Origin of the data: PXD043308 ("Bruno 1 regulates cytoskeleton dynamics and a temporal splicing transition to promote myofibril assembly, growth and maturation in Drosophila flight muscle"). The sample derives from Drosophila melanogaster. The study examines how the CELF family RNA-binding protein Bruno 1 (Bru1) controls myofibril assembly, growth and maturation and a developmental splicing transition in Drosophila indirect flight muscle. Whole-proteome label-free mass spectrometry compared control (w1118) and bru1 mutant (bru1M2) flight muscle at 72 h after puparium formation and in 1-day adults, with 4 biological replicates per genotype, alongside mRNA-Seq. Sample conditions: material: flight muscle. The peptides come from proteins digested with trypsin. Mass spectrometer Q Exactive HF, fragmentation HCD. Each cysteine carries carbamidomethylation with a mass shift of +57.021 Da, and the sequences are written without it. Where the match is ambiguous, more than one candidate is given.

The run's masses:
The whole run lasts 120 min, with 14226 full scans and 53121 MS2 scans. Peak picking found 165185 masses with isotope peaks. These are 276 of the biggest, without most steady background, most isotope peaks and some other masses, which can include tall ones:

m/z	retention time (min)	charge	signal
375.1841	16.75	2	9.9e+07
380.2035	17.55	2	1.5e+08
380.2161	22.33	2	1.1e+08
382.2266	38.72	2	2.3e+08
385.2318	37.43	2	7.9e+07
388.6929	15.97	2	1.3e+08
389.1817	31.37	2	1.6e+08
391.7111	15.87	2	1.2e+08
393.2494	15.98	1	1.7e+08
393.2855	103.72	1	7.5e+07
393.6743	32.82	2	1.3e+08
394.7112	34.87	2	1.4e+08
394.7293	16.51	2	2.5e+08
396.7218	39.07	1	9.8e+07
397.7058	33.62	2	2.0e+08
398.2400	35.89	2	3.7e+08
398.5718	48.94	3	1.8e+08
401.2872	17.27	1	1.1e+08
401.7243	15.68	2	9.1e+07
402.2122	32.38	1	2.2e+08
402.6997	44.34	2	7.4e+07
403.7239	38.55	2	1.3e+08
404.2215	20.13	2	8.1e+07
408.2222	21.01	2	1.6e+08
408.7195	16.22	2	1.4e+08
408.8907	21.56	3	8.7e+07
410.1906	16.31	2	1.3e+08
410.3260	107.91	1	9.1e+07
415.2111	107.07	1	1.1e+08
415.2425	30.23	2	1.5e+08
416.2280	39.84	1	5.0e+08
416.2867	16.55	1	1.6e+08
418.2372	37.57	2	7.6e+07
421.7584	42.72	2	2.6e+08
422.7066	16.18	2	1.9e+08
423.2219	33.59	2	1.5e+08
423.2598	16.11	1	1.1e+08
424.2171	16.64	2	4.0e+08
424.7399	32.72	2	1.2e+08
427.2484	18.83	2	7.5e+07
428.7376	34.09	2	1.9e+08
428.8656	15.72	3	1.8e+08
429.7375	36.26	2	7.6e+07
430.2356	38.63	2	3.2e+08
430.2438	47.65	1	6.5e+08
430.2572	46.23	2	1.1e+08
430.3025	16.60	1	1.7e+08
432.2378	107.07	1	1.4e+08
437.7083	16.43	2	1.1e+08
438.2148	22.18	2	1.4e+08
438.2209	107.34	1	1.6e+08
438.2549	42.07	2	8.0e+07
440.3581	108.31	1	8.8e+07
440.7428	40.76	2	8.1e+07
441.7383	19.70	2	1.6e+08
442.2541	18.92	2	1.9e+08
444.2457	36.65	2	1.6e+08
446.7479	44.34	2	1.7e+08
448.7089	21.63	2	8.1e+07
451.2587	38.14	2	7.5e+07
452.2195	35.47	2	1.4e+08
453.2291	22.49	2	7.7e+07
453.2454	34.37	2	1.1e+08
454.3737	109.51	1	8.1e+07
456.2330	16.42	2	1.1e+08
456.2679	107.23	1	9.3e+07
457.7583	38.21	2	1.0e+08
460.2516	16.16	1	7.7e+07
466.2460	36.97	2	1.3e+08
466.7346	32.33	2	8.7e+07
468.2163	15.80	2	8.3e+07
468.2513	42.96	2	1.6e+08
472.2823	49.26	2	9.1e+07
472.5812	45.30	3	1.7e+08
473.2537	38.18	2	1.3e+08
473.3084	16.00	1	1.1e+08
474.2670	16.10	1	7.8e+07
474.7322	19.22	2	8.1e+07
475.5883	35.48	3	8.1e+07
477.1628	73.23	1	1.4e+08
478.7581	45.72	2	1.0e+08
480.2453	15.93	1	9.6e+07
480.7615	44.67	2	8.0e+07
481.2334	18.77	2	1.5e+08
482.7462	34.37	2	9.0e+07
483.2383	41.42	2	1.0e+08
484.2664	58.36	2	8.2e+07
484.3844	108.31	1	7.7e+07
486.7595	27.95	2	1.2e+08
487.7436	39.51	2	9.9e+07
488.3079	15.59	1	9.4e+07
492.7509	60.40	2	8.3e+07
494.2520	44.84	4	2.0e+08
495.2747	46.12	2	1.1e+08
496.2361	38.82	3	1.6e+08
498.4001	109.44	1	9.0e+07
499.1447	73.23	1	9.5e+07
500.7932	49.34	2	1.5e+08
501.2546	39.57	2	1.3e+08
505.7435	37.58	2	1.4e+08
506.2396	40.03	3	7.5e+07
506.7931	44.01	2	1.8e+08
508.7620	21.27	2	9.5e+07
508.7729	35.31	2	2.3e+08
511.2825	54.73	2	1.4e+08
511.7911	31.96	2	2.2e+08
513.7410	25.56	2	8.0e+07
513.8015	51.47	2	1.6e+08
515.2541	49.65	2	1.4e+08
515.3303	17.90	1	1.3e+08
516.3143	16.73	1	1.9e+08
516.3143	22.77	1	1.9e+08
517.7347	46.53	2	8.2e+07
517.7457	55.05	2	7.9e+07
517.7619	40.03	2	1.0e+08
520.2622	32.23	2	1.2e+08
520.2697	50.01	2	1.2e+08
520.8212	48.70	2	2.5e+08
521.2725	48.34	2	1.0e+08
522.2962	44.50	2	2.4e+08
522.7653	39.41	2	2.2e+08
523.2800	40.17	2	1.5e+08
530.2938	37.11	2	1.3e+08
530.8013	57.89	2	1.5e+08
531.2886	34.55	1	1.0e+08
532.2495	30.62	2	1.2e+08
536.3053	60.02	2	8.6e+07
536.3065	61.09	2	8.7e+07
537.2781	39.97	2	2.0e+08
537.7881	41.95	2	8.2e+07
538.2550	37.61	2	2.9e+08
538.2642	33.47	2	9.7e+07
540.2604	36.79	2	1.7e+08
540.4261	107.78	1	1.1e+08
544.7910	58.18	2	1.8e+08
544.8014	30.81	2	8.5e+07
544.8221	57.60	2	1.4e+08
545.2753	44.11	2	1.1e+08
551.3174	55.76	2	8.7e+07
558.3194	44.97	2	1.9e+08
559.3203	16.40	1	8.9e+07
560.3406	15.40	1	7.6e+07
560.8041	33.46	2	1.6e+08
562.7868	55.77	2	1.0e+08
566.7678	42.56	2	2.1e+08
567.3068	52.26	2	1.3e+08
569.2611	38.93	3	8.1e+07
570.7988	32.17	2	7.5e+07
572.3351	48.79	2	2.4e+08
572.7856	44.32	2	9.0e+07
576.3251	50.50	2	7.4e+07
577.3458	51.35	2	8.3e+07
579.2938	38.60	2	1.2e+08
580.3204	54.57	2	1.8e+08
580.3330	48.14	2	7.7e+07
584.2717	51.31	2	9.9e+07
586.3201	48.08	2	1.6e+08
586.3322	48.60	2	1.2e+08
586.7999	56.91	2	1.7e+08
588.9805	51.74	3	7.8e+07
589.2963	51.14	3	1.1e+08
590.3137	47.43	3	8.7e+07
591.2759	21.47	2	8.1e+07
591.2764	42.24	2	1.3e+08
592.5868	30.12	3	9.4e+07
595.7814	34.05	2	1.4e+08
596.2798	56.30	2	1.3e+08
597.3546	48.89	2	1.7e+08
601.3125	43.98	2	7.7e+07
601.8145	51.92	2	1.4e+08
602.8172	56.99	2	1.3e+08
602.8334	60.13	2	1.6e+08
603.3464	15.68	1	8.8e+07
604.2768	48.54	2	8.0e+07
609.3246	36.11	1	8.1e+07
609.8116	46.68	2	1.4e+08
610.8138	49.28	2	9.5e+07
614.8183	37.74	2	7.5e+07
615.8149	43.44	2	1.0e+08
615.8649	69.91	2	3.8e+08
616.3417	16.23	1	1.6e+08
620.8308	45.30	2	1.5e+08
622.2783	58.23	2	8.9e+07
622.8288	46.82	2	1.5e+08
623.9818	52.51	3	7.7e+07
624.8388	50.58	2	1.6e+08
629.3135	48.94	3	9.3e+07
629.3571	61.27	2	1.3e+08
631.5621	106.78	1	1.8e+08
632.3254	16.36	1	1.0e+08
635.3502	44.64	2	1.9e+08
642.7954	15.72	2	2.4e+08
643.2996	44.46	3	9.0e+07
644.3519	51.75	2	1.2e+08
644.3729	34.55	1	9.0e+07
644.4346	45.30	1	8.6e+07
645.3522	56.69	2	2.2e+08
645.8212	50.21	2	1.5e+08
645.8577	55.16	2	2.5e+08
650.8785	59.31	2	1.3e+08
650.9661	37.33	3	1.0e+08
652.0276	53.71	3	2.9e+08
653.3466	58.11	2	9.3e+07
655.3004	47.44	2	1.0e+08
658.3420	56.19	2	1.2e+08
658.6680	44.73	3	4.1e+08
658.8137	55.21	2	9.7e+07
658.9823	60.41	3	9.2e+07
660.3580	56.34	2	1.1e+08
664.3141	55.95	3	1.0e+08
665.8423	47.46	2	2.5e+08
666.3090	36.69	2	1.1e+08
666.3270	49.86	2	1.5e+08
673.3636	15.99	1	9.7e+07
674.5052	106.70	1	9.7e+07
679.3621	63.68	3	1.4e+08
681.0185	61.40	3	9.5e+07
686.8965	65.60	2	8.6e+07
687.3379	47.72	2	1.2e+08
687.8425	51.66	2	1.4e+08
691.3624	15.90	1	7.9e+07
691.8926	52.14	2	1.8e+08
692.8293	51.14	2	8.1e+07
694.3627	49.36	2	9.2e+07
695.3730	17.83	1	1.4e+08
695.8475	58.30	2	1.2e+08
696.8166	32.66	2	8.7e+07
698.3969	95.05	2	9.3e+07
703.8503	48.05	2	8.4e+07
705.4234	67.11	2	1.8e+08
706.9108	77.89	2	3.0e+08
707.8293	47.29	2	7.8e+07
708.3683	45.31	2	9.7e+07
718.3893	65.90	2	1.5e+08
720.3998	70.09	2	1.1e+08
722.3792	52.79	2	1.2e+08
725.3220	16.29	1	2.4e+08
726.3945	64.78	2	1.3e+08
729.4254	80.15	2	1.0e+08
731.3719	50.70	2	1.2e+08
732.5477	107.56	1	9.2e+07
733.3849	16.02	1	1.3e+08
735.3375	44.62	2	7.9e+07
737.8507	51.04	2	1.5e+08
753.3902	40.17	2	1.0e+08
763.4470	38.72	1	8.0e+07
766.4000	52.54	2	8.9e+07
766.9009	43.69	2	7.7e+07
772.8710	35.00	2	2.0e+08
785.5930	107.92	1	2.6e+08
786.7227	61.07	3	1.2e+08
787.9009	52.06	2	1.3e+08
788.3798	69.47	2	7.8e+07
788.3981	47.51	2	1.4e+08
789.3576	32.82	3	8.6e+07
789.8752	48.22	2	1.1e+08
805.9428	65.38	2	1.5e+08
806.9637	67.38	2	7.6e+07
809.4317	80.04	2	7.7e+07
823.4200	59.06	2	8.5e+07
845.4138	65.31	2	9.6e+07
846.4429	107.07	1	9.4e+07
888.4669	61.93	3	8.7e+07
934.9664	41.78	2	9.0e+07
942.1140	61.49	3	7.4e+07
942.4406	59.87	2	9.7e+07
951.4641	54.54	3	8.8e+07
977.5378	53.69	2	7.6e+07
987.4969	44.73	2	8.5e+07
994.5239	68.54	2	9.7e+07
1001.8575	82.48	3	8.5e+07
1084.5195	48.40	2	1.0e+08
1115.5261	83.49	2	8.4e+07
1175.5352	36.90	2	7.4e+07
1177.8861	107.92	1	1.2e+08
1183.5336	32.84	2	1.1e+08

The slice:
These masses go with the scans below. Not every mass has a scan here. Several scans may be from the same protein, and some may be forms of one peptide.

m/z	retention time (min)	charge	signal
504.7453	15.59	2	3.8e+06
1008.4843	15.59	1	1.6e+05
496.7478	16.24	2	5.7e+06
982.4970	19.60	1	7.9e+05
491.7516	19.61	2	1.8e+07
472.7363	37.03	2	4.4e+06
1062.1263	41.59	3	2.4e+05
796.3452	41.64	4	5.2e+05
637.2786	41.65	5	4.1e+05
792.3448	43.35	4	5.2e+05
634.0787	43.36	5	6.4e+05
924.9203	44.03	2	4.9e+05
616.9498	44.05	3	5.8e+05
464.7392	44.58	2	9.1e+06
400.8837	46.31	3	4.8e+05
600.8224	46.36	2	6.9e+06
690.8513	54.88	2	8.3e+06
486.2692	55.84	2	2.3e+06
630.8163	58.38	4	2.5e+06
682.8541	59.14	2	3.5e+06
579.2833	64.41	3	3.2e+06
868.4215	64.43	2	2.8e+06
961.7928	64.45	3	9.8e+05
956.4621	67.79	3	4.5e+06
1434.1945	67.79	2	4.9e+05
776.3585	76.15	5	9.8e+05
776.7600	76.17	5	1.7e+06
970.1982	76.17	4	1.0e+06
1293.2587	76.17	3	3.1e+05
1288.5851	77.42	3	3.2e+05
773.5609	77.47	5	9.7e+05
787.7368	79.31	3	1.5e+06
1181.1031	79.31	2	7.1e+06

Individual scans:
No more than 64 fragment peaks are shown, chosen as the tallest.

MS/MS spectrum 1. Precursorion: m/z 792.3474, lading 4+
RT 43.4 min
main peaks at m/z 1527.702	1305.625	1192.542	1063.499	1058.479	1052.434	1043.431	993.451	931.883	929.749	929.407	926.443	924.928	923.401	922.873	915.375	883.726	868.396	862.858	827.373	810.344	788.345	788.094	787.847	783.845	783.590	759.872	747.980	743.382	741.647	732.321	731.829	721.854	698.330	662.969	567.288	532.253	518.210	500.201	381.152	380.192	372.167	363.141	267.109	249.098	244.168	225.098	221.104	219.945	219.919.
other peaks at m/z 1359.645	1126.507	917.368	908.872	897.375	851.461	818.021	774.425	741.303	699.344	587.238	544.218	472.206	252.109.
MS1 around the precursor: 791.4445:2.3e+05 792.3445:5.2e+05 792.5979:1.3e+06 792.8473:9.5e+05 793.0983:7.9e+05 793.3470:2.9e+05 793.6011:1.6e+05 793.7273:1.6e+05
Best hit: ENHHSFYHEHNYEHIEHVEMYTQR
Probability: 99%
Source protein: Larval serum protein 2 (Lsp2, Q24388)
Labelled peaks: 827.37 y6 | 926.44 y7 | 788.09 precursor-17^4 | 698.33 y5 | 788.35 precursor-17^4 13C | 1063.50 y8 | 1192.54 y9 | 532.25 y8^2 | 929.75 y21^3 13C | 381.15 b3 | 225.10 int. HS | 787.85 precursor-18^4 | 363.14 b3-18 | 924.93 y14^2 | 1052.43 b8 | 567.29 y4 | 993.45 y15^2 | 267.11 int. HE | 922.87 b14-17^2 | 721.85 y11^2 | 883.73 y20^3 | 518.21 b4 | 810.34 y6-17 | 249.10 int. HE-18 | 1043.43 b16-18^2 | 929.41 y21^3 | 380.19 int. EHI | 372.17 int. HSF | 1305.63 y10 | 500.20 b4-18 | 915.38 b7 | 587.24 b5-18 | 252.11 int. NH | 544.22 int. EHNY | 1126.51 y17^2 | 897.38 b7-18

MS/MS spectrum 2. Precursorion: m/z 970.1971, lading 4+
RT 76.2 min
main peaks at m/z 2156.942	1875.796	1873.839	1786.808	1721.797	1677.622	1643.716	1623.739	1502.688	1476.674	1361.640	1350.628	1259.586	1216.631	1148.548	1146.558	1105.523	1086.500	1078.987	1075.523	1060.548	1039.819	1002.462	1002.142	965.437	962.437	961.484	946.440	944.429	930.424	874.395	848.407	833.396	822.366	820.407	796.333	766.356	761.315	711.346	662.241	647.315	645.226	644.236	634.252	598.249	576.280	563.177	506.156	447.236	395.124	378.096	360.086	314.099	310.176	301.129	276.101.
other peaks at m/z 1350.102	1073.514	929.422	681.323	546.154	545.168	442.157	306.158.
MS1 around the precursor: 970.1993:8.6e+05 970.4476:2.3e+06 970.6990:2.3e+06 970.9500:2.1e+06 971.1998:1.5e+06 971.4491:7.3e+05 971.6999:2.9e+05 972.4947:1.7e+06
Best hit: DDM[Oxidation]QGVVLPAHYEIHPWSYFDSQALEWAEHYK
Probability: 99%
Source protein: Larval serum protein 2 (Lsp2, Q24388)
Labelled peaks: 833.40 y6 | 962.44 y7 | 1075.52 y8 | 1146.56 y9 | 647.32 y5 | 447.24 y3 | 378.10 b3 | 563.18 b5 | 1078.99 y17^2 | 1361.64 y11 | 662.24 b6 | 576.28 y4 | 598.25 b6-64 | 310.18 y2 | 711.35 int. PAHYEI | 1502.69 y24^2 | 1623.74 y13 | 1476.67 y12 | 276.10 int. M[Oxidation]Q | 944.43 y7-18 | 1873.84 y15 | 360.09 b3-18 | 301.13 int. HY | 874.40 b8 | 761.32 b7 | 314.10 b3-64 | 796.33 int. PWSYFD | 645.23 b6-17 | 1721.80 b15 | 1259.59 y20-18^2 | 1039.82 y25^3 | 644.24 b6-18 | 506.16 b4 | 1786.81 y14 | 634.25 a6 | 546.15 b5-17 | 545.17 b5-18 | 442.16 b4-64 | 1350.10 y21^2 | 681.32 y11^2 | 306.16 int. PAH

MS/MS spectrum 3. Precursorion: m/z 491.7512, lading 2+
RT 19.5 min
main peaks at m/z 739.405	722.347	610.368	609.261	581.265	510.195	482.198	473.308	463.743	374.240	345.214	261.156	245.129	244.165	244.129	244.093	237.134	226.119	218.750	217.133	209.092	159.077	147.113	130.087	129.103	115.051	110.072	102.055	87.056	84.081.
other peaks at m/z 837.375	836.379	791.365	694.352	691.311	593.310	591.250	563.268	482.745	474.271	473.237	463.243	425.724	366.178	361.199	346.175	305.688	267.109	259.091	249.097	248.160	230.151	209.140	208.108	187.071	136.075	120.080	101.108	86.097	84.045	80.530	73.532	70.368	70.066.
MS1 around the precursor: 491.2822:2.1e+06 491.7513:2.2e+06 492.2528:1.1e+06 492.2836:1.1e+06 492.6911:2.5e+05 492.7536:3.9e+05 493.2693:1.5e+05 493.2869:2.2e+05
Best hit: GGEEHVLNK
Probability: 99%
Source protein: Larval serum protein 2 (Lsp2, Q24388)
Labelled peaks: 129.10 y1-18 | 147.11 y1 | 84.08 imm K-17 | 609.26 b6 | 261.16 y2 | 102.06 imm E | 115.05 b2 | 510.20 b5 | 130.09 y1-17 | 374.24 y3 | 110.07 imm H | 610.37 y5 | 722.35 b7 | 87.06 a2 | 581.27 a6 | 473.31 y4 | 244.13 y2-17 | 237.13 int. HV | 482.20 a5 | 159.08 int. GE-28 | 244.09 b3 | 739.41 y6 | 463.74 y8^2 13C | 463.24 y8^2 | 86.10 imm L/I | 267.11 int. EH | 209.14 int. HV-28 | 84.05 imm E-18 | 482.75 precursor-18^2 | 366.18 int. EHV | 591.25 b6-18 | 361.20 y6-18^2 | 425.72 y7-18^2 | 187.07 int. GE | 694.35 a7 | 305.69 y5^2 | 249.10 int. EH-18 | 259.09 int. EE | 101.11 imm K

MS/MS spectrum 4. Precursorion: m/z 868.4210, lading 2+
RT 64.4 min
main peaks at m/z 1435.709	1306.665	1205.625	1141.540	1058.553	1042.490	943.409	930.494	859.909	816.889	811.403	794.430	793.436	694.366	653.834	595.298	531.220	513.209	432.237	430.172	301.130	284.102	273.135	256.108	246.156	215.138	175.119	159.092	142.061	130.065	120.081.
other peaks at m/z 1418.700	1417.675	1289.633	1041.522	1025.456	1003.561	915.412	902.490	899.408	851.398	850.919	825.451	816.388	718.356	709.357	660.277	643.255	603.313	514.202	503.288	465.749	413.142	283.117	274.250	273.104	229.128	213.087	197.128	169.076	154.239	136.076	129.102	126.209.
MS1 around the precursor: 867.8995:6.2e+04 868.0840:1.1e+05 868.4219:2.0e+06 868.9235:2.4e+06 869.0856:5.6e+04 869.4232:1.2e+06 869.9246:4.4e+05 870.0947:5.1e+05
Best hit: NWETFQHVVYWAR
Probability: 99%
Source protein: Larval serum protein 2 (Lsp2, Q24388)
Labelled peaks: 930.49 y7 | 273.14 a2 | 1306.67 y10 | 694.37 y5 | 301.13 b2 | 1435.71 y11 | 1058.55 y8 | 595.30 y4 | 793.44 y6 | 1205.63 y9 | 159.09 imm W | 430.17 b3 | 175.12 y1 | 284.10 b2-17 | 432.24 y3 | 653.83 y10^2 | 531.22 b4 | 513.21 b4-18 | 246.16 y2 | 859.91 precursor-17^2 | 943.41 b7 | 120.08 imm F | 1141.54 b9 | 811.40 y12^2 | 1041.52 y8-17 | 283.12 b2-18 | 136.08 imm Y | 709.36 y11-18^2 | 660.28 b5-18 | 718.36 y11^2 | 465.75 y7^2 | 1289.63 y10-17 | 915.41 a7 | 1025.46 b8-17 | 1418.70 y11-17 | 603.31 y9^2 | 413.14 b3-17 | 229.13 y2-17

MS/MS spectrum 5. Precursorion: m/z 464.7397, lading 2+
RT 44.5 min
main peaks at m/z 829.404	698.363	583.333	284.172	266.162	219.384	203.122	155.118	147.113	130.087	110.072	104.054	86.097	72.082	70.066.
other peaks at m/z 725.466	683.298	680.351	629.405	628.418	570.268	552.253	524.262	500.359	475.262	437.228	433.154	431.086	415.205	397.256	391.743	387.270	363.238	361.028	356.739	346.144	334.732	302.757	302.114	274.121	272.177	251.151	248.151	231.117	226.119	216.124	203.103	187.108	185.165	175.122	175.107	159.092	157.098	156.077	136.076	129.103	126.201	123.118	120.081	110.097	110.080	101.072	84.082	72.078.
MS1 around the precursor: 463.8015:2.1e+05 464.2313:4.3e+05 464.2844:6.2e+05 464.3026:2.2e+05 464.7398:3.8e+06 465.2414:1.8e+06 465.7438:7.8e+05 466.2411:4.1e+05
Best hit: VMDWIHK
Probability: 99%
Source protein: Larval serum protein 2 (Lsp2, Q24388)
Labelled peaks: 72.08 imm V | 203.12 a2 | 284.17 y2 | 110.07 imm H | 698.36 y5 | 266.16 y2-18 | 86.10 imm L/I | 147.11 y1 | 829.40 y6 | 583.33 y4 | 104.05 imm M | 130.09 y1-17 | 129.10 y1-18 | 84.08 imm K-17 | 231.12 b2 | 397.26 y3 | 552.25 int. DWIH | 251.15 int. IH | 415.21 y6^2 | 159.09 imm W | 433.15 int. MDW | 302.11 int. DW | 346.14 b3 | 680.35 y5-18 | 274.12 int. DW-28 | 437.23 int. WIH

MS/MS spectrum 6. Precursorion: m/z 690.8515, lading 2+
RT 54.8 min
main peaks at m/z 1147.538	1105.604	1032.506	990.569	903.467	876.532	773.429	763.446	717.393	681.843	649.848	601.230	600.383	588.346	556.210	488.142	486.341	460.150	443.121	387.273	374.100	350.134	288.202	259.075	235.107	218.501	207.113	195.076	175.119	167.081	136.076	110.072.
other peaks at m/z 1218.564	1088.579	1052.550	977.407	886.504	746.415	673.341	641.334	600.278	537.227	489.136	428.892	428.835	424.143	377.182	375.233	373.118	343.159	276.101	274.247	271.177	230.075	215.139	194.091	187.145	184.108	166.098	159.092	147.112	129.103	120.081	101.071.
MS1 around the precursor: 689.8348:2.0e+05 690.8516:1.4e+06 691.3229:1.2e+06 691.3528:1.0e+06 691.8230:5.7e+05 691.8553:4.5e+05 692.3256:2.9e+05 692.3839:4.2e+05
Best hit: QM[Oxidation]DNIYNVVIR
Probability: 99%
Source protein: Larval serum protein 2 (Lsp2, Q24388)
Labelled peaks: 763.45 y6 | 136.08 imm Y | 1105.60 y9 | 681.84 precursor-18^2 | 600.38 y5 | 175.12 y1 | 259.08 b2-17 | 876.53 y7 | 990.57 y8 | 601.23 b5-17 | 387.27 y3 | 288.20 y2 | 488.14 b4-17 | 374.10 b3-17 | 486.34 y4 | 101.07 a1 | 276.10 b2 | 377.18 int. YNV | 271.18 y2-17 | 230.08 int. DN | 343.16 int. DNI | 977.41 b8-17 | 373.12 b3-18 | 746.42 y6-17 | 1088.58 y9-17
Looks chimeric with: YADEWENVVTR (2+, m/z 691.32): 235.11 b2 | 350.13 b3 | 375.23 y3 | 588.35 y5 | 717.39 y6 | 903.47 y7 | 1032.51 y8 | 1147.54 y9

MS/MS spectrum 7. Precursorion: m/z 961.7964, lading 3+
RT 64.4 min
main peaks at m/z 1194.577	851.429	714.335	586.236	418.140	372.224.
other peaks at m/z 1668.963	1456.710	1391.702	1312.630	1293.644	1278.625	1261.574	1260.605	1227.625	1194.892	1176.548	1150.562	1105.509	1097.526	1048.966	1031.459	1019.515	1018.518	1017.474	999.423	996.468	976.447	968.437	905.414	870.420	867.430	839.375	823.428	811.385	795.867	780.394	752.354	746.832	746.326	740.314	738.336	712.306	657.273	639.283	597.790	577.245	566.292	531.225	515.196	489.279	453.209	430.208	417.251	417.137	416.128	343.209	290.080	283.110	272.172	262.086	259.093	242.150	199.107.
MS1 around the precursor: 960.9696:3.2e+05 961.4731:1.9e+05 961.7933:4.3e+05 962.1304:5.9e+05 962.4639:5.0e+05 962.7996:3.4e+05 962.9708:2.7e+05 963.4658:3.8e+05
Best hit: LSHDLGEVPAFNM[Oxidation]YVPTESGYASNLR
Probability: 99%
Source protein: Larval serum protein 2 (Lsp2, Q24388)
Labelled peaks: 1194.58 y11 | 851.43 b8 | 714.34 b13^2 | 752.35 b7 | 867.43 y8 | 1293.64 y12 | 1097.53 y10 | 597.79 y11^2 | 996.47 y9 | 1019.52 b10 | 1456.71 y13 | 1176.55 y11-18 | 262.09 int. NM[Oxidation] | 577.25 int. PAFNM[Oxidation] | 453.21 b4 | 430.21 int. PAFN | 566.29 b5 | 780.39 y7 | 795.87 b14^2 | 489.28 y4 | 199.11 int. PT | 823.43 a8 | 968.44 y17^2

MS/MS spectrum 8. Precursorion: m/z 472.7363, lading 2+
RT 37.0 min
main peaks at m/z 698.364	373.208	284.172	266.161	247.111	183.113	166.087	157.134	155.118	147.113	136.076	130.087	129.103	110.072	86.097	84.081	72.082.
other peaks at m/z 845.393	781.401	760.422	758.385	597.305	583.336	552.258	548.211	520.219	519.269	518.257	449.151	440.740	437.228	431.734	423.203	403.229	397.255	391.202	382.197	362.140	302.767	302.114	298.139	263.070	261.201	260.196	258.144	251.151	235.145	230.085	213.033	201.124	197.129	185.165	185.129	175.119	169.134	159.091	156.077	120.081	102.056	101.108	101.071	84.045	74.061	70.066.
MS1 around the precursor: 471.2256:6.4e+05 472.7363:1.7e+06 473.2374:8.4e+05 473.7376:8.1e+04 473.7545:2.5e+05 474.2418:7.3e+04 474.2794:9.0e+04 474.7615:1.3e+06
Relative to scan 5, this peptide measures about 15.99 Da heavier. The peaks in common include scan 5's y1, y2, y3, y4 and y5. Shifted by that mass, divided by the ion's charge: scan 5's b2 to 247.11, b3 to 362.14, y6 to 845.39, y6^2 to 423.20.
Best hit: VM[Oxidation]DWIHK
Probability: 99%
Source protein: Larval serum protein 2 (Lsp2, Q24388)
Labelled peaks: 72.08 imm V | 86.10 imm L/I | 110.07 imm H | 147.11 y1 | 284.17 y2 | 84.08 imm K-17 | 698.36 y5 | 129.10 y1-18 | 266.16 y2-18 | 130.09 y1-17 | 183.11 b2-64 | 247.11 b2 | 583.34 y4 | 781.40 y6-64 | 423.20 y6^2 | 391.20 y6-64^2 | 440.74 precursor-64^2 | 362.14 b3 | 552.26 int. DWIH | 397.26 y3 | 449.15 int. M[Oxidation]DW | 251.15 int. IH | 845.39 y6 | 263.07 int. M[Oxidation]D | 597.31 b5-64 | 298.14 b3-64 | 159.09 imm W | 437.23 int. WIH | 101.11 imm K | 520.22 a4 | 548.21 b4 | 302.11 int. DW

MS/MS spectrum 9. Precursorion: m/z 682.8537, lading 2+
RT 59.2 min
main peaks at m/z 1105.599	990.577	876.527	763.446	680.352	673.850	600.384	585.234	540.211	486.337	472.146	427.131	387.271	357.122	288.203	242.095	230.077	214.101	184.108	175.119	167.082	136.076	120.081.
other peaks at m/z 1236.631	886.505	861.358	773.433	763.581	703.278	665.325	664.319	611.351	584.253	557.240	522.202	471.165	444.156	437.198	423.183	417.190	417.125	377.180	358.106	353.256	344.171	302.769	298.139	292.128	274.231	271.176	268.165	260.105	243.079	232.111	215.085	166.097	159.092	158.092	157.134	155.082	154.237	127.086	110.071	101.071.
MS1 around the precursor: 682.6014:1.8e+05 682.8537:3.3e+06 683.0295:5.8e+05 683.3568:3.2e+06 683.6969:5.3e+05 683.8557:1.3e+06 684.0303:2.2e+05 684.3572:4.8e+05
Against scan 6, the neutral mass is about 16.00 Da lighter. Recurring here: that scan's y2, y3, y4, y5, y6, y7, y8 and y9. Shifted by that mass: that scan's b2 to 260.11.
Best hit: QMDNIYNVVIR
Probability: 99%
Source protein: Larval serum protein 2 (Lsp2, Q24388)
Labelled peaks: 763.45 y6 | 1105.60 y9 | 175.12 y1 | 600.38 y5 | 673.85 precursor-18^2 | 876.53 y7 | 990.58 y8 | 387.27 y3 | 585.23 b5-17 | 136.08 imm Y | 472.15 b4-17 | 230.08 int. DN | 486.34 y4 | 357.12 b3-18 | 242.10 b2-18 | 288.20 y2 | 358.11 b3-17 | 232.11 a2 | 243.08 b2-17 | 471.17 b4-18 | 101.07 a1 | 1236.63 y10 | 584.25 b5-18 | 260.11 b2 | 158.09 y1-17 | 377.18 int. YNV | 271.18 y2-17 | 861.36 b7-18

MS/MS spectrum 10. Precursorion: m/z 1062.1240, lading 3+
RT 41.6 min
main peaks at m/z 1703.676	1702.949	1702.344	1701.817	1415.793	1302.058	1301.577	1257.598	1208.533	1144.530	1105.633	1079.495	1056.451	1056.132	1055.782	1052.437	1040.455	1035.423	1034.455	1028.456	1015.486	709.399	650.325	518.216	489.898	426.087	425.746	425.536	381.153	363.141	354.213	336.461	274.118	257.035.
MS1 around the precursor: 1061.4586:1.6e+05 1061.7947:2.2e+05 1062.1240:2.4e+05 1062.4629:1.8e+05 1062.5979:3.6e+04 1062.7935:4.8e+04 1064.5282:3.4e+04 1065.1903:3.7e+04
Best hit: ENHHSFYHEHNYEHIEHVEM[Oxidation]YTQR with an M+2 precursor
Probability: 45%
Not ruled out: ENHHSFYHEHN[Deamidated]YEHIEHVEM[Oxidation]YTQR with an M+1 precursor (confidence 10%)
Source protein: Larval serum protein 2 (Lsp2, Q24388), if the peptide is right
Labelled peaks for the first candidate: 381.15 b3 | 363.14 b3-18 | 1208.53 y9 | 518.22 b4 | 1055.78 precursor-17^3 | 650.33 y5-64 | 1052.44 b8 | 1079.50 y8

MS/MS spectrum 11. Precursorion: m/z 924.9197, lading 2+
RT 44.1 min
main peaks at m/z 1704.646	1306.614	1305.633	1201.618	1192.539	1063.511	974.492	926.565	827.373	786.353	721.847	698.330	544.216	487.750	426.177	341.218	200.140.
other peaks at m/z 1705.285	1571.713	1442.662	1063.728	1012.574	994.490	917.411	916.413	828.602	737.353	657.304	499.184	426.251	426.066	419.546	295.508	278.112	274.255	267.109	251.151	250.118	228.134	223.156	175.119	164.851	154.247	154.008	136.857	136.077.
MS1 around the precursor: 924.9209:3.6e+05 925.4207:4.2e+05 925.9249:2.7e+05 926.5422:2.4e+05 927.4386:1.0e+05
Against scan 1, this peptide measures about 1317.54 Da lighter. The peaks in common include scan 1's y5, y6, y8, y9, y10 and y11^2.
Best hit: NYEHIEHVEMYTQR
Probability: 99%
Source protein: Larval serum protein 2 (Lsp2, Q24388)
Labelled peaks: 1192.54 y9 | 1063.51 y8 | 1305.63 y10 | 544.22 b4 | 721.85 y11^2 | 698.33 y5 | 827.37 y6 | 786.35 b6 | 657.30 b5 | 175.12 y1 | 1571.71 y12 | 916.41 precursor-17^2 | 1442.66 y11 | 278.11 b2 | 136.08 imm Y | 250.12 a2

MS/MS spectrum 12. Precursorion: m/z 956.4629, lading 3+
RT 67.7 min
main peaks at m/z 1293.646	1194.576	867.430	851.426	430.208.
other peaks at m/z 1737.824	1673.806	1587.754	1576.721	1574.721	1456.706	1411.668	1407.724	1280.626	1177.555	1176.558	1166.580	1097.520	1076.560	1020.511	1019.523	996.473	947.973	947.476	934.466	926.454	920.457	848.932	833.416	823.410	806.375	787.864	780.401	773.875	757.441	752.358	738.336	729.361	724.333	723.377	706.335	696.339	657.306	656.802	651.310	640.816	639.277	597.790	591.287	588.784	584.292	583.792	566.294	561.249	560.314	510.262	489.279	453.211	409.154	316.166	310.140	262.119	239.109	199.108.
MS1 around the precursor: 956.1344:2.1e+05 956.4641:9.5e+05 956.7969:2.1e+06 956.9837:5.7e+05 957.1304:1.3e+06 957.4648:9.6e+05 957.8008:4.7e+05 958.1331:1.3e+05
Against scan 7, this peptide measures about 16.00 Da lighter. The peaks in common include that scan's y7, y8, y9, y10, y11, y11^2, y12 and y13. Moved by the same mass, divided by the ion's charge: that scan's b13^2 to 706.34, b14^2 to 787.86.
Best hit: LSHDLGEVPAFNMYVPTESGYASNLR
Probability: 99%
Source protein: Larval serum protein 2 (Lsp2, Q24388)
Labelled peaks: 1194.58 y11 | 851.43 b8 | 867.43 y8 | 1293.65 y12 | 430.21 int. PAFN | 752.36 b7 | 597.79 y11^2 | 996.47 y9 | 706.34 b13^2 | 640.82 b12^2 | 1097.52 y10 | 1456.71 y13 | 780.40 y7 | 1019.52 b10 | 1280.63 b12 | 1673.81 b15 | 1177.56 y11-17 | 1176.56 y11-18 | 560.31 y5 | 1411.67 b13 | 787.86 b14^2 | 561.25 int. PAFNM | 723.38 y6 | 1574.72 b14 | 566.29 b5 | 1166.58 b11 | 833.42 b8-18 | 489.28 y4 | 453.21 b4 | 262.12 int. FN | 584.29 b11^2 13C | 409.15 int. NMY | 583.79 b11^2 | 1587.75 y14 | 588.78 y11-18^2 | 199.11 int. PT | 316.17 int. PAF | 510.26 b10^2

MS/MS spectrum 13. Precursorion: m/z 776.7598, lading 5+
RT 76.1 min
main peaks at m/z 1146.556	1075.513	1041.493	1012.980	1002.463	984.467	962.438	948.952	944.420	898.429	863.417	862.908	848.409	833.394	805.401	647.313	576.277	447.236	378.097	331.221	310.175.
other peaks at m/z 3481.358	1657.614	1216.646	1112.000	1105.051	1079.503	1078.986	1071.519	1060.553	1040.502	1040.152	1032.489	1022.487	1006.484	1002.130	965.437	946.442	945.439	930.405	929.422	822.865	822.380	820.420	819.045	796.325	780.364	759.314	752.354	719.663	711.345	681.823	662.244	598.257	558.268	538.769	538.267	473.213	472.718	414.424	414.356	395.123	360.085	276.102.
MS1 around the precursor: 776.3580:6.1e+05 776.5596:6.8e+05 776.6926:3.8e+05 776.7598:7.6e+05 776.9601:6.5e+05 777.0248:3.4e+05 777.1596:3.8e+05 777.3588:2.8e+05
Best hit: DDM[Oxidation]QGVVLPAHYEIHPWSYFDSQALEWAEHYK with an M+2 precursor
Probability: 90%
Source protein: Larval serum protein 2 (Lsp2, Q24388)
Labelled peaks: 833.39 y6 | 962.44 y7 | 647.31 y5 | 1075.51 y8 | 447.24 y3 | 1146.56 y9 | 378.10 b3 | 1002.46 y24^3 13C | 576.28 y4 | 944.42 y7-18 | 310.18 y2 | 276.10 int. M[Oxidation]Q | 360.09 b3-18 | 1078.99 y17^2 | 796.33 int. PWSYFD | 472.72 y7-18^2 | 538.77 y8^2 13C | 752.35 b19^3 | 558.27 y4-18 | 1002.13 y24^3 | 662.24 b6 | 711.35 int. PAHYEI | 473.21 y7-17^2 | 538.27 y8^2 | 719.66 y17^3

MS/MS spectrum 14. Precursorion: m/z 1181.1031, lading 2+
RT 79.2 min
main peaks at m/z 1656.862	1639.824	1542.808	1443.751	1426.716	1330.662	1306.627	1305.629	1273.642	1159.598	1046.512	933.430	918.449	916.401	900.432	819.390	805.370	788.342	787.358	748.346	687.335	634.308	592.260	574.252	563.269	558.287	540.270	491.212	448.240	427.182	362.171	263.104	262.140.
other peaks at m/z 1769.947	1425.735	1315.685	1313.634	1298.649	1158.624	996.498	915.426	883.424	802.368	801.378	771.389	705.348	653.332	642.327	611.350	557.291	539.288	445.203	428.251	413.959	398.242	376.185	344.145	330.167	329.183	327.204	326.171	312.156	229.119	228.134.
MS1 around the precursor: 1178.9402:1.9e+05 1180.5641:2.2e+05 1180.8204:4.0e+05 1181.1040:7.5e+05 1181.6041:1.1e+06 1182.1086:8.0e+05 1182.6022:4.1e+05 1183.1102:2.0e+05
Best hit: FDVETINVLGNIIQGNADSVDK
Probability: 99%
Source protein: Larval serum protein 2 (Lsp2, Q24388)
Labelled peaks: 1330.66 y13 | 1443.75 y14 | 805.37 y8 | 1046.51 y10 | 1656.86 y16 | 933.43 y9 | 916.40 y9-17 | 918.45 b8 | 574.25 b5-18 | 448.24 y4 | 1273.64 y12 | 687.34 b6-18 | 1542.81 y15 | 1159.60 y11 | 263.10 b2 | 262.14 y2 | 491.21 b4 | 634.31 y6 | 592.26 b5 | 362.17 b3 | 563.27 y5 | 748.35 y7 | 1639.82 y16-17 | 1426.72 y14-17 | 787.36 y8-18 | 788.34 y8-17 | 819.39 b7 | 801.38 b7-18 | 229.12 int. VE | 802.37 b7-17 | 327.20 int. INV | 915.43 y9-18 | 1313.63 y13-17 | 312.16 int. VET-18 | 1315.69 b12 | 329.18 int. TIN | 1769.95 y17 | 330.17 int. VET | 428.25 int. TINV | 1425.74 y14-18 | 398.24 int. LGNI | 344.15 int. DVE | 705.35 b6 | 228.13 int. IN

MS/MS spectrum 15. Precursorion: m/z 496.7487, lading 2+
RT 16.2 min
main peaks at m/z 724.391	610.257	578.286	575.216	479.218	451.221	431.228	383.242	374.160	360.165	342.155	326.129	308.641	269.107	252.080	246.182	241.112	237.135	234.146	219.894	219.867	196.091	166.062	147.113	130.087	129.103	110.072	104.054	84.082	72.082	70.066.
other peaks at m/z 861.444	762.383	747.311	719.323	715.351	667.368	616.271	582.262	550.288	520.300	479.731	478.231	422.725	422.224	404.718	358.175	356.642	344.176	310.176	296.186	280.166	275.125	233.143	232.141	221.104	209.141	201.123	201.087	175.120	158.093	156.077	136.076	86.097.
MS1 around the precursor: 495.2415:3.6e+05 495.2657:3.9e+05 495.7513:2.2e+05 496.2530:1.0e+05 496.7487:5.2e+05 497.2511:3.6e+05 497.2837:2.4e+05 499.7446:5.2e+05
Best hit: MHGFHHVK
Probability: 99%
Source protein: Larval serum protein 2 (Lsp2, Q24388)
Labelled peaks: 269.11 b2 | 110.07 imm H | 724.39 y6 | 147.11 y1 | 431.23 y7^2 | 129.10 y1-18 | 479.22 int. HGFH | 84.08 imm K-17 | 130.09 y1-17 | 241.11 a2 | 104.05 imm M | 374.16 b6^2 | 383.24 y3 | 246.18 y2 | 237.14 int. HV | 610.26 b5 | 72.08 imm V | 342.16 int. HGF | 326.13 b3 | 209.14 int. HV-28 | 667.37 y5 | 275.13 int. HH | 520.30 y4 | 861.44 y7 | 747.31 b6 | 719.32 a6 | 582.26 a5

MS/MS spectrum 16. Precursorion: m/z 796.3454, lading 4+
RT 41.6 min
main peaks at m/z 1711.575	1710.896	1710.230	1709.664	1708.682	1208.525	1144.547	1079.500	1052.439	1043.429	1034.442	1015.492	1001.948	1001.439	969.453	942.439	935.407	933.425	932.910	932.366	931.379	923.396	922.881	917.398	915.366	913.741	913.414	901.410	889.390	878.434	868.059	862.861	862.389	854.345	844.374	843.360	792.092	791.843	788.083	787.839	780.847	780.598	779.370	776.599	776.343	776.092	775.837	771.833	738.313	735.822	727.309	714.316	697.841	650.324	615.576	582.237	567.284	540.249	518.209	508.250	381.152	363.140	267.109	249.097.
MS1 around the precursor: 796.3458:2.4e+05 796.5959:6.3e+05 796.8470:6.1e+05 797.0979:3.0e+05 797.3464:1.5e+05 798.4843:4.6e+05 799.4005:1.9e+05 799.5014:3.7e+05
Relative to scan 1, the neutral mass is about 15.99 Da heavier. Recurring here: that scan's b3, b4, b7, b8 and y4. Moved by the same mass, divided by the ion's charge: that scan's y5 to 714.32, y6 to 843.36, y7 to 942.44, y8 to 1079.50, y8^2 to 540.25.
Best hit: ENHHSFYHEHNYEHIEHVEM[Oxidation]YTQR
Probability: 99%
Source protein: Larval serum protein 2 (Lsp2, Q24388)
Labelled peaks: 779.37 y6-64 | 843.36 y6 | 792.09 precursor-17^4 | 878.43 y7-64 | 791.84 precursor-18^4 | 942.44 y7 | 363.14 b3-18 | 381.15 b3 | 1015.49 y8-64 | 540.25 y8^2 | 650.32 y5-64 | 508.25 y8-64^2 | 862.86 b13^2 | 1052.44 b8 | 1208.53 y9 | 1079.50 y8 | 567.28 y4 | 1034.44 b8-18 | 915.37 b7 | 931.38 b14^2 | 932.91 y14^2 | 714.32 y5 | 1043.43 b16-18^2 | 518.21 b4 | 582.24 b9-18^2 | 1001.44 y15^2 | 854.35 b13-17^2

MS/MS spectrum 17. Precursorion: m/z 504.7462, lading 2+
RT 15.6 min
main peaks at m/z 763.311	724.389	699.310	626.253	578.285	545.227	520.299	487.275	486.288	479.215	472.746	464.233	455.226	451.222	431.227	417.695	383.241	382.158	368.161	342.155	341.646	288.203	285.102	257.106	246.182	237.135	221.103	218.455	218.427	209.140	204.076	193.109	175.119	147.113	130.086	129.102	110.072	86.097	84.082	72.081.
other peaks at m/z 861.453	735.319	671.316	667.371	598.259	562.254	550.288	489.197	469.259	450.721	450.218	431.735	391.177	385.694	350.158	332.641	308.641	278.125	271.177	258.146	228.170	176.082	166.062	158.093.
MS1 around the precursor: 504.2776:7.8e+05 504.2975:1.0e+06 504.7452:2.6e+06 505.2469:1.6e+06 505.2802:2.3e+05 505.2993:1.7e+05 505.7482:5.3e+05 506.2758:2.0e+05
Relative to scan 15, this peptide measures about 16.00 Da heavier. Shared peaks include scan 15's y1, y2, y3, y4, y5, y6, y7 and y7^2. Moved by the same mass, divided by the ion's charge: scan 15's b2 to 285.10, b5 to 626.25, b6 to 763.31, b6^2 to 382.16.
Best hit: M[Oxidation]HGFHHVK
Probability: 99%
Source protein: Larval serum protein 2 (Lsp2, Q24388)
Labelled peaks: 110.07 imm H | 221.10 b2-64 | 147.11 y1 | 724.39 y6 | 129.10 y1-18 | 626.25 b5 | 285.10 b2 | 382.16 b6^2 | 246.18 y2 | 84.08 imm K-17 | 431.23 y7^2 | 383.24 y3 | 72.08 imm V | 130.09 y1-17 | 472.75 precursor-64^2 | 237.14 int. HV | 479.22 int. HGFH | 763.31 b6 | 520.30 y4 | 209.14 int. HV-28 | 342.16 int. HGF | 257.11 a2 | 699.31 b6-64 | 562.25 b5-64 | 667.37 y5 | 278.13 b3-64 | 735.32 a6 | 489.20 b4 | 598.26 a5 | 228.17 y2-18 | 861.45 y7

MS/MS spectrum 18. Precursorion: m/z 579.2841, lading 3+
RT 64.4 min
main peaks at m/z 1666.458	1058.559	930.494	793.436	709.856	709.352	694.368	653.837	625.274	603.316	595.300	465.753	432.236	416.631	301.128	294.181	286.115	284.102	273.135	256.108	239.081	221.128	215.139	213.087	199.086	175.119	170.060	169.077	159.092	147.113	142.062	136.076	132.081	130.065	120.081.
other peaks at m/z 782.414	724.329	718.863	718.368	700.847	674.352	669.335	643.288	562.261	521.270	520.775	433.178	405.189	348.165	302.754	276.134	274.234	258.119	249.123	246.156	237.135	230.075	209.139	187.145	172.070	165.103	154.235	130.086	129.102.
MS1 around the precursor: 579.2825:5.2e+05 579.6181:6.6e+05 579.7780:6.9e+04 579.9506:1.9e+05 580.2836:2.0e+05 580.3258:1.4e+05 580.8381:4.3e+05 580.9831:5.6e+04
The same neutral mass as scan 4, at another charge and at about the same time. Shared peaks include that scan's y5, y6, y7, y7^2, y8, y9^2, y10^2 and y11^2.
Best hit: NWETFQHVVYWAR
Probability: 99%
Source protein: Larval serum protein 2 (Lsp2, Q24388)
Labelled peaks: 694.37 y5 | 793.44 y6 | 273.14 a2 | 595.30 y4 | 930.49 y7 | 159.09 imm W | 120.08 imm F | 175.12 y1 | 465.75 y7^2 | 1058.56 y8 | 432.24 y3 | 284.10 b2-17 | 136.08 imm Y | 709.86 y11-17^2 | 653.84 y10^2 | 301.13 b2 | 221.13 int. TF-28 | 709.35 y11-18^2 | 603.32 y9^2 | 246.16 y2 | 237.14 int. HV | 718.86 y11^2 13C | 276.13 int. FQ | 718.37 y11^2 | 249.12 int. TF | 209.14 int. HV-28 | 521.27 y8-17^2

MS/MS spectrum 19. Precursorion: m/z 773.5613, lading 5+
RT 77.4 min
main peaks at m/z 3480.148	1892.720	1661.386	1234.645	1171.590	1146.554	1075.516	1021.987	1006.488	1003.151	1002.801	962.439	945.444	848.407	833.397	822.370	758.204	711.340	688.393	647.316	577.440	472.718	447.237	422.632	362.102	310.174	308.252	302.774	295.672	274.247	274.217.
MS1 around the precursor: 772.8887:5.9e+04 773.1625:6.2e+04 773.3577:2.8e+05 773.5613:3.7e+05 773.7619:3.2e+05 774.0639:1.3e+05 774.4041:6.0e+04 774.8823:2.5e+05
Best hit: DDMQGVVLPAHYEIHPWSYFDSQALEWAEHYK with an M+2 precursor
Probability: 90%
Source protein: Larval serum protein 2 (Lsp2, Q24388)
Labelled peaks: 962.44 y7 | 833.40 y6 | 1075.52 y8 | 1146.55 y9 | 647.32 y5 | 447.24 y3 | 472.72 y7-18^2 | 362.10 b3 | 310.17 y2

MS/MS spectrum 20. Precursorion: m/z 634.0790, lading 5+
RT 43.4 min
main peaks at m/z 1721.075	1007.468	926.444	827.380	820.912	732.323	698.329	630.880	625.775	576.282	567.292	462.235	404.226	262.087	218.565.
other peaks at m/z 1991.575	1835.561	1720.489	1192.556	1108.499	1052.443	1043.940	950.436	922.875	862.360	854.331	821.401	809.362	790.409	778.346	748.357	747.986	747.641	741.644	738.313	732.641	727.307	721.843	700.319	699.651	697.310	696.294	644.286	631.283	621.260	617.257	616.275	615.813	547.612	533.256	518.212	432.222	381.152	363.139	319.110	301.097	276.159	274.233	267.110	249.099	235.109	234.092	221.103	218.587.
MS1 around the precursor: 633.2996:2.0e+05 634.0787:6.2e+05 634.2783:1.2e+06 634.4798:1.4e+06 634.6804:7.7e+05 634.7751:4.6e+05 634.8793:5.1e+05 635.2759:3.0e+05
Same neutral mass as scan 1, at another charge and at about the same time. Recurring here: that scan's b4, b8, y4, y5, y6, y7, y9 and y11^2.
Best hit: ENHHSFYHEHNYEHIEHVEMYTQR
Probability: 90%
Source protein: Larval serum protein 2 (Lsp2, Q24388)
Labelled peaks: 698.33 y5 | 567.29 y4 | 827.38 y6 | 404.23 y3 | 926.44 y7 | 621.26 b14^3 | 1192.56 y9 | 1052.44 b8 | 922.88 b14-17^2 | 363.14 b3-18 | 518.21 b4 | 1043.94 b16-17^2 | 721.84 y11^2 | 809.36 y6-18 | 854.33 b13-17^2 | 747.64 b17^3 | 381.15 b3
Looks chimeric with: CTGCTINWEK (2+, m/z 634.78): 262.09 b2 | 319.11 b3 | 462.24 y3 | 576.28 y4 | 790.41 y6 | 1007.47 y8

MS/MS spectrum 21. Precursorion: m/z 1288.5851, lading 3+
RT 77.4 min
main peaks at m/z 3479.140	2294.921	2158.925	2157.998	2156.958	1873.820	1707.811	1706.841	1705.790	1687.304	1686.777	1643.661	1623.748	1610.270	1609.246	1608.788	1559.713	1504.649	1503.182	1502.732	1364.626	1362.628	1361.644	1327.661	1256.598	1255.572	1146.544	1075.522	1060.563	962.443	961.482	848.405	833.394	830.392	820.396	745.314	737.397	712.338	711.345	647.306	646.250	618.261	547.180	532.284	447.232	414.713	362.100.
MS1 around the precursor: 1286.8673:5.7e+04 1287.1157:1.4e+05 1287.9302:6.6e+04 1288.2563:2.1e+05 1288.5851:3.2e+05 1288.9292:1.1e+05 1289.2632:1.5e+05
Best hit: DDMQGVVLPAHYEIHPWSYFDSQ[Deamidated]ALEWAEHYK with an M+1 precursor
Probability: 85%
Source protein: Larval serum protein 2 (Lsp2, Q24388)
Labelled peaks: 1503.18 y24^2 | 547.18 b5 | 447.23 y3 | 646.25 b6 | 1609.25 y26^2 | 1705.79 b15 | 1362.63 y11 | 1687.30 y28^2 | 711.35 int. PAHYEI | 1559.71 y25^2 | 962.44 y7 | 1075.52 y8 | 833.39 y6 | 1146.54 y9 | 647.31 y5 | 745.31 b7 | 362.10 b3

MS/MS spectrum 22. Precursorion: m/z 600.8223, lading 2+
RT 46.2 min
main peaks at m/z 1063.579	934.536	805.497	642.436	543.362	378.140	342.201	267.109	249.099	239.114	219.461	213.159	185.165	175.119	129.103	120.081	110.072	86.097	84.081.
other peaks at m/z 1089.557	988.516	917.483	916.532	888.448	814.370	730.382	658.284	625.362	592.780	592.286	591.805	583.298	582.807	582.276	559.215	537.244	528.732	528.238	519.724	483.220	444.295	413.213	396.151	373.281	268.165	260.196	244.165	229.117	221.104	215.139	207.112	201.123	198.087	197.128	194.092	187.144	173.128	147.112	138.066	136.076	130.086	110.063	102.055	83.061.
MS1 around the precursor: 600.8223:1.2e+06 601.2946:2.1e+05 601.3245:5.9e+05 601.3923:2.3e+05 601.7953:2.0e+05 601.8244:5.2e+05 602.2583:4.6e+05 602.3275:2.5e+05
Best hit: HEEYVVGLVR
Probability: 99%
Source protein: Larval serum protein 2 (Lsp2, Q24388)
Labelled peaks: 110.07 imm H | 934.54 y8 | 267.11 b2 | 1063.58 y9 | 86.10 imm L/I | 239.11 a2 | 805.50 y7 | 175.12 y1 | 378.14 b3-18 | 249.10 b2-18 | 642.44 y6 | 213.16 int. LV | 185.17 int. LV-28 | 543.36 y5 | 136.08 imm Y | 444.30 y4 | 396.15 b3 | 559.22 b4 | 658.28 b5 | 916.53 y8-18 | 102.06 imm E | 814.37 b7

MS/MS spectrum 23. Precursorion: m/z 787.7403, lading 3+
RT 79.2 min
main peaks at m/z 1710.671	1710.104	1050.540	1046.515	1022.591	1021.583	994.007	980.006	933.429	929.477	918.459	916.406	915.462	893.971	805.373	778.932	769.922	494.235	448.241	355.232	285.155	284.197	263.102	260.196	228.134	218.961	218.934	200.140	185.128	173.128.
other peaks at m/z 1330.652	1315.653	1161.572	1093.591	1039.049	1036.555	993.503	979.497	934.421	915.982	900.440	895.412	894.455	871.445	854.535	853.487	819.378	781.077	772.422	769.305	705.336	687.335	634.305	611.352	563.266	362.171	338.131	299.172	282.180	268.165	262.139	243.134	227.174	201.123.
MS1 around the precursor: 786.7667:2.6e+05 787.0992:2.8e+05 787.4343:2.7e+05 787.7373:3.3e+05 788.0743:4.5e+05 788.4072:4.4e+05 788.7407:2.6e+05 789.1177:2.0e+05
Same neutral mass as scan 14, in a different charge state and at about the same time. The peaks in common include scan 14's y2, y4, y5, y6, y8, y9, y10 and y13.
Best hit: FDVETINVLGNIIQGNADSVDK
Probability: 99%
Source protein: Larval serum protein 2 (Lsp2, Q24388)
Labelled peaks: 805.37 y8 | 1046.52 y10 | 916.41 y9-17 | 933.43 y9 | 263.10 b2 | 918.46 b8 | 448.24 y4 | 285.16 int. LGN | 355.23 int. IIQ | 1330.65 y13 | 563.27 y5 | 262.14 y2 | 819.38 b7 | 362.17 b3 | 687.34 b6-18 | 299.17 int. IQG | 900.44 b8-18 | 705.34 b6 | 634.31 y6

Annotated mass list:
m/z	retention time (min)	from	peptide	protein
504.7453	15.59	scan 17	M[Oxidation]HGFHHVK	Lsp2
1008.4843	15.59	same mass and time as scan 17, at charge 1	M[Oxidation]HGFHHVK	Lsp2
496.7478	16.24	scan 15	MHGFHHVK	Lsp2
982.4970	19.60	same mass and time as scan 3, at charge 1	GGEEHVLNK	Lsp2
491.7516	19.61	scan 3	GGEEHVLNK	Lsp2
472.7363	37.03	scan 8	VM[Oxidation]DWIHK	Lsp2
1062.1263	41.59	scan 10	ENHHSFYHEHNYEHIEHVEM[Oxidation]YTQR with an M+2 precursor (only a guess)	Lsp2, if the peptide is right
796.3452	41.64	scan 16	ENHHSFYHEHNYEHIEHVEM[Oxidation]YTQR	Lsp2
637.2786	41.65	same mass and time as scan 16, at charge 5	ENHHSFYHEHNYEHIEHVEM[Oxidation]YTQR	Lsp2
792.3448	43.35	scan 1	ENHHSFYHEHNYEHIEHVEMYTQR	Lsp2
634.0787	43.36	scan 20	ENHHSFYHEHNYEHIEHVEMYTQR	Lsp2
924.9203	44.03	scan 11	NYEHIEHVEMYTQR	Lsp2
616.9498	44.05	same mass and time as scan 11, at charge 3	NYEHIEHVEMYTQR	Lsp2
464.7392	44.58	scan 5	VMDWIHK	Lsp2
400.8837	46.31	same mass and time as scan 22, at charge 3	HEEYVVGLVR	Lsp2
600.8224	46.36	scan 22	HEEYVVGLVR	Lsp2
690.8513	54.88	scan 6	QM[Oxidation]DNIYNVVIR	Lsp2
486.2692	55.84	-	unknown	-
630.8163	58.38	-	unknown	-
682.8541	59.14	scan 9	QMDNIYNVVIR	Lsp2
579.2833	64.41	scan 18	NWETFQHVVYWAR	Lsp2
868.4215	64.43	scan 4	NWETFQHVVYWAR	Lsp2
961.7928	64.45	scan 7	LSHDLGEVPAFNM[Oxidation]YVPTESGYASNLR	Lsp2
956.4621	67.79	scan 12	LSHDLGEVPAFNMYVPTESGYASNLR	Lsp2
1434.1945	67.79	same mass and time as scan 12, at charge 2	LSHDLGEVPAFNMYVPTESGYASNLR	Lsp2
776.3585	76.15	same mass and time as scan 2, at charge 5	DDM[Oxidation]QGVVLPAHYEIHPWSYFDSQALEWAEHYK	Lsp2
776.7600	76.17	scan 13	DDM[Oxidation]QGVVLPAHYEIHPWSYFDSQALEWAEHYK with an M+2 precursor	Lsp2
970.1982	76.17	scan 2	DDM[Oxidation]QGVVLPAHYEIHPWSYFDSQALEWAEHYK	Lsp2
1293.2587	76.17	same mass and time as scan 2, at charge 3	DDM[Oxidation]QGVVLPAHYEIHPWSYFDSQALEWAEHYK	Lsp2
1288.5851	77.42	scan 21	DDMQGVVLPAHYEIHPWSYFDSQ[Deamidated]ALEWAEHYK with an M+1 precursor	Lsp2
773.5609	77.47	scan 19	DDMQGVVLPAHYEIHPWSYFDSQALEWAEHYK with an M+2 precursor	Lsp2
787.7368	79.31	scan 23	FDVETINVLGNIIQGNADSVDK	Lsp2
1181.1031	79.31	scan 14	FDVETINVLGNIIQGNADSVDK	Lsp2

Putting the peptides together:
- Scans 1, 2, 3, 4, 5, 6, 7, 8, 9, 11, 12, 13, 14, 15, 16, 17, 18, 19, 20, 21, 22 and 23: 11 peptides of Larval serum protein 2 (Lsp2, Q24388). These scans cover residues 104-113, 120-132, 152-202, 244-252, 275-300, 311-341 and 345-366 of its 701 residues. Scan 10 may belong here too.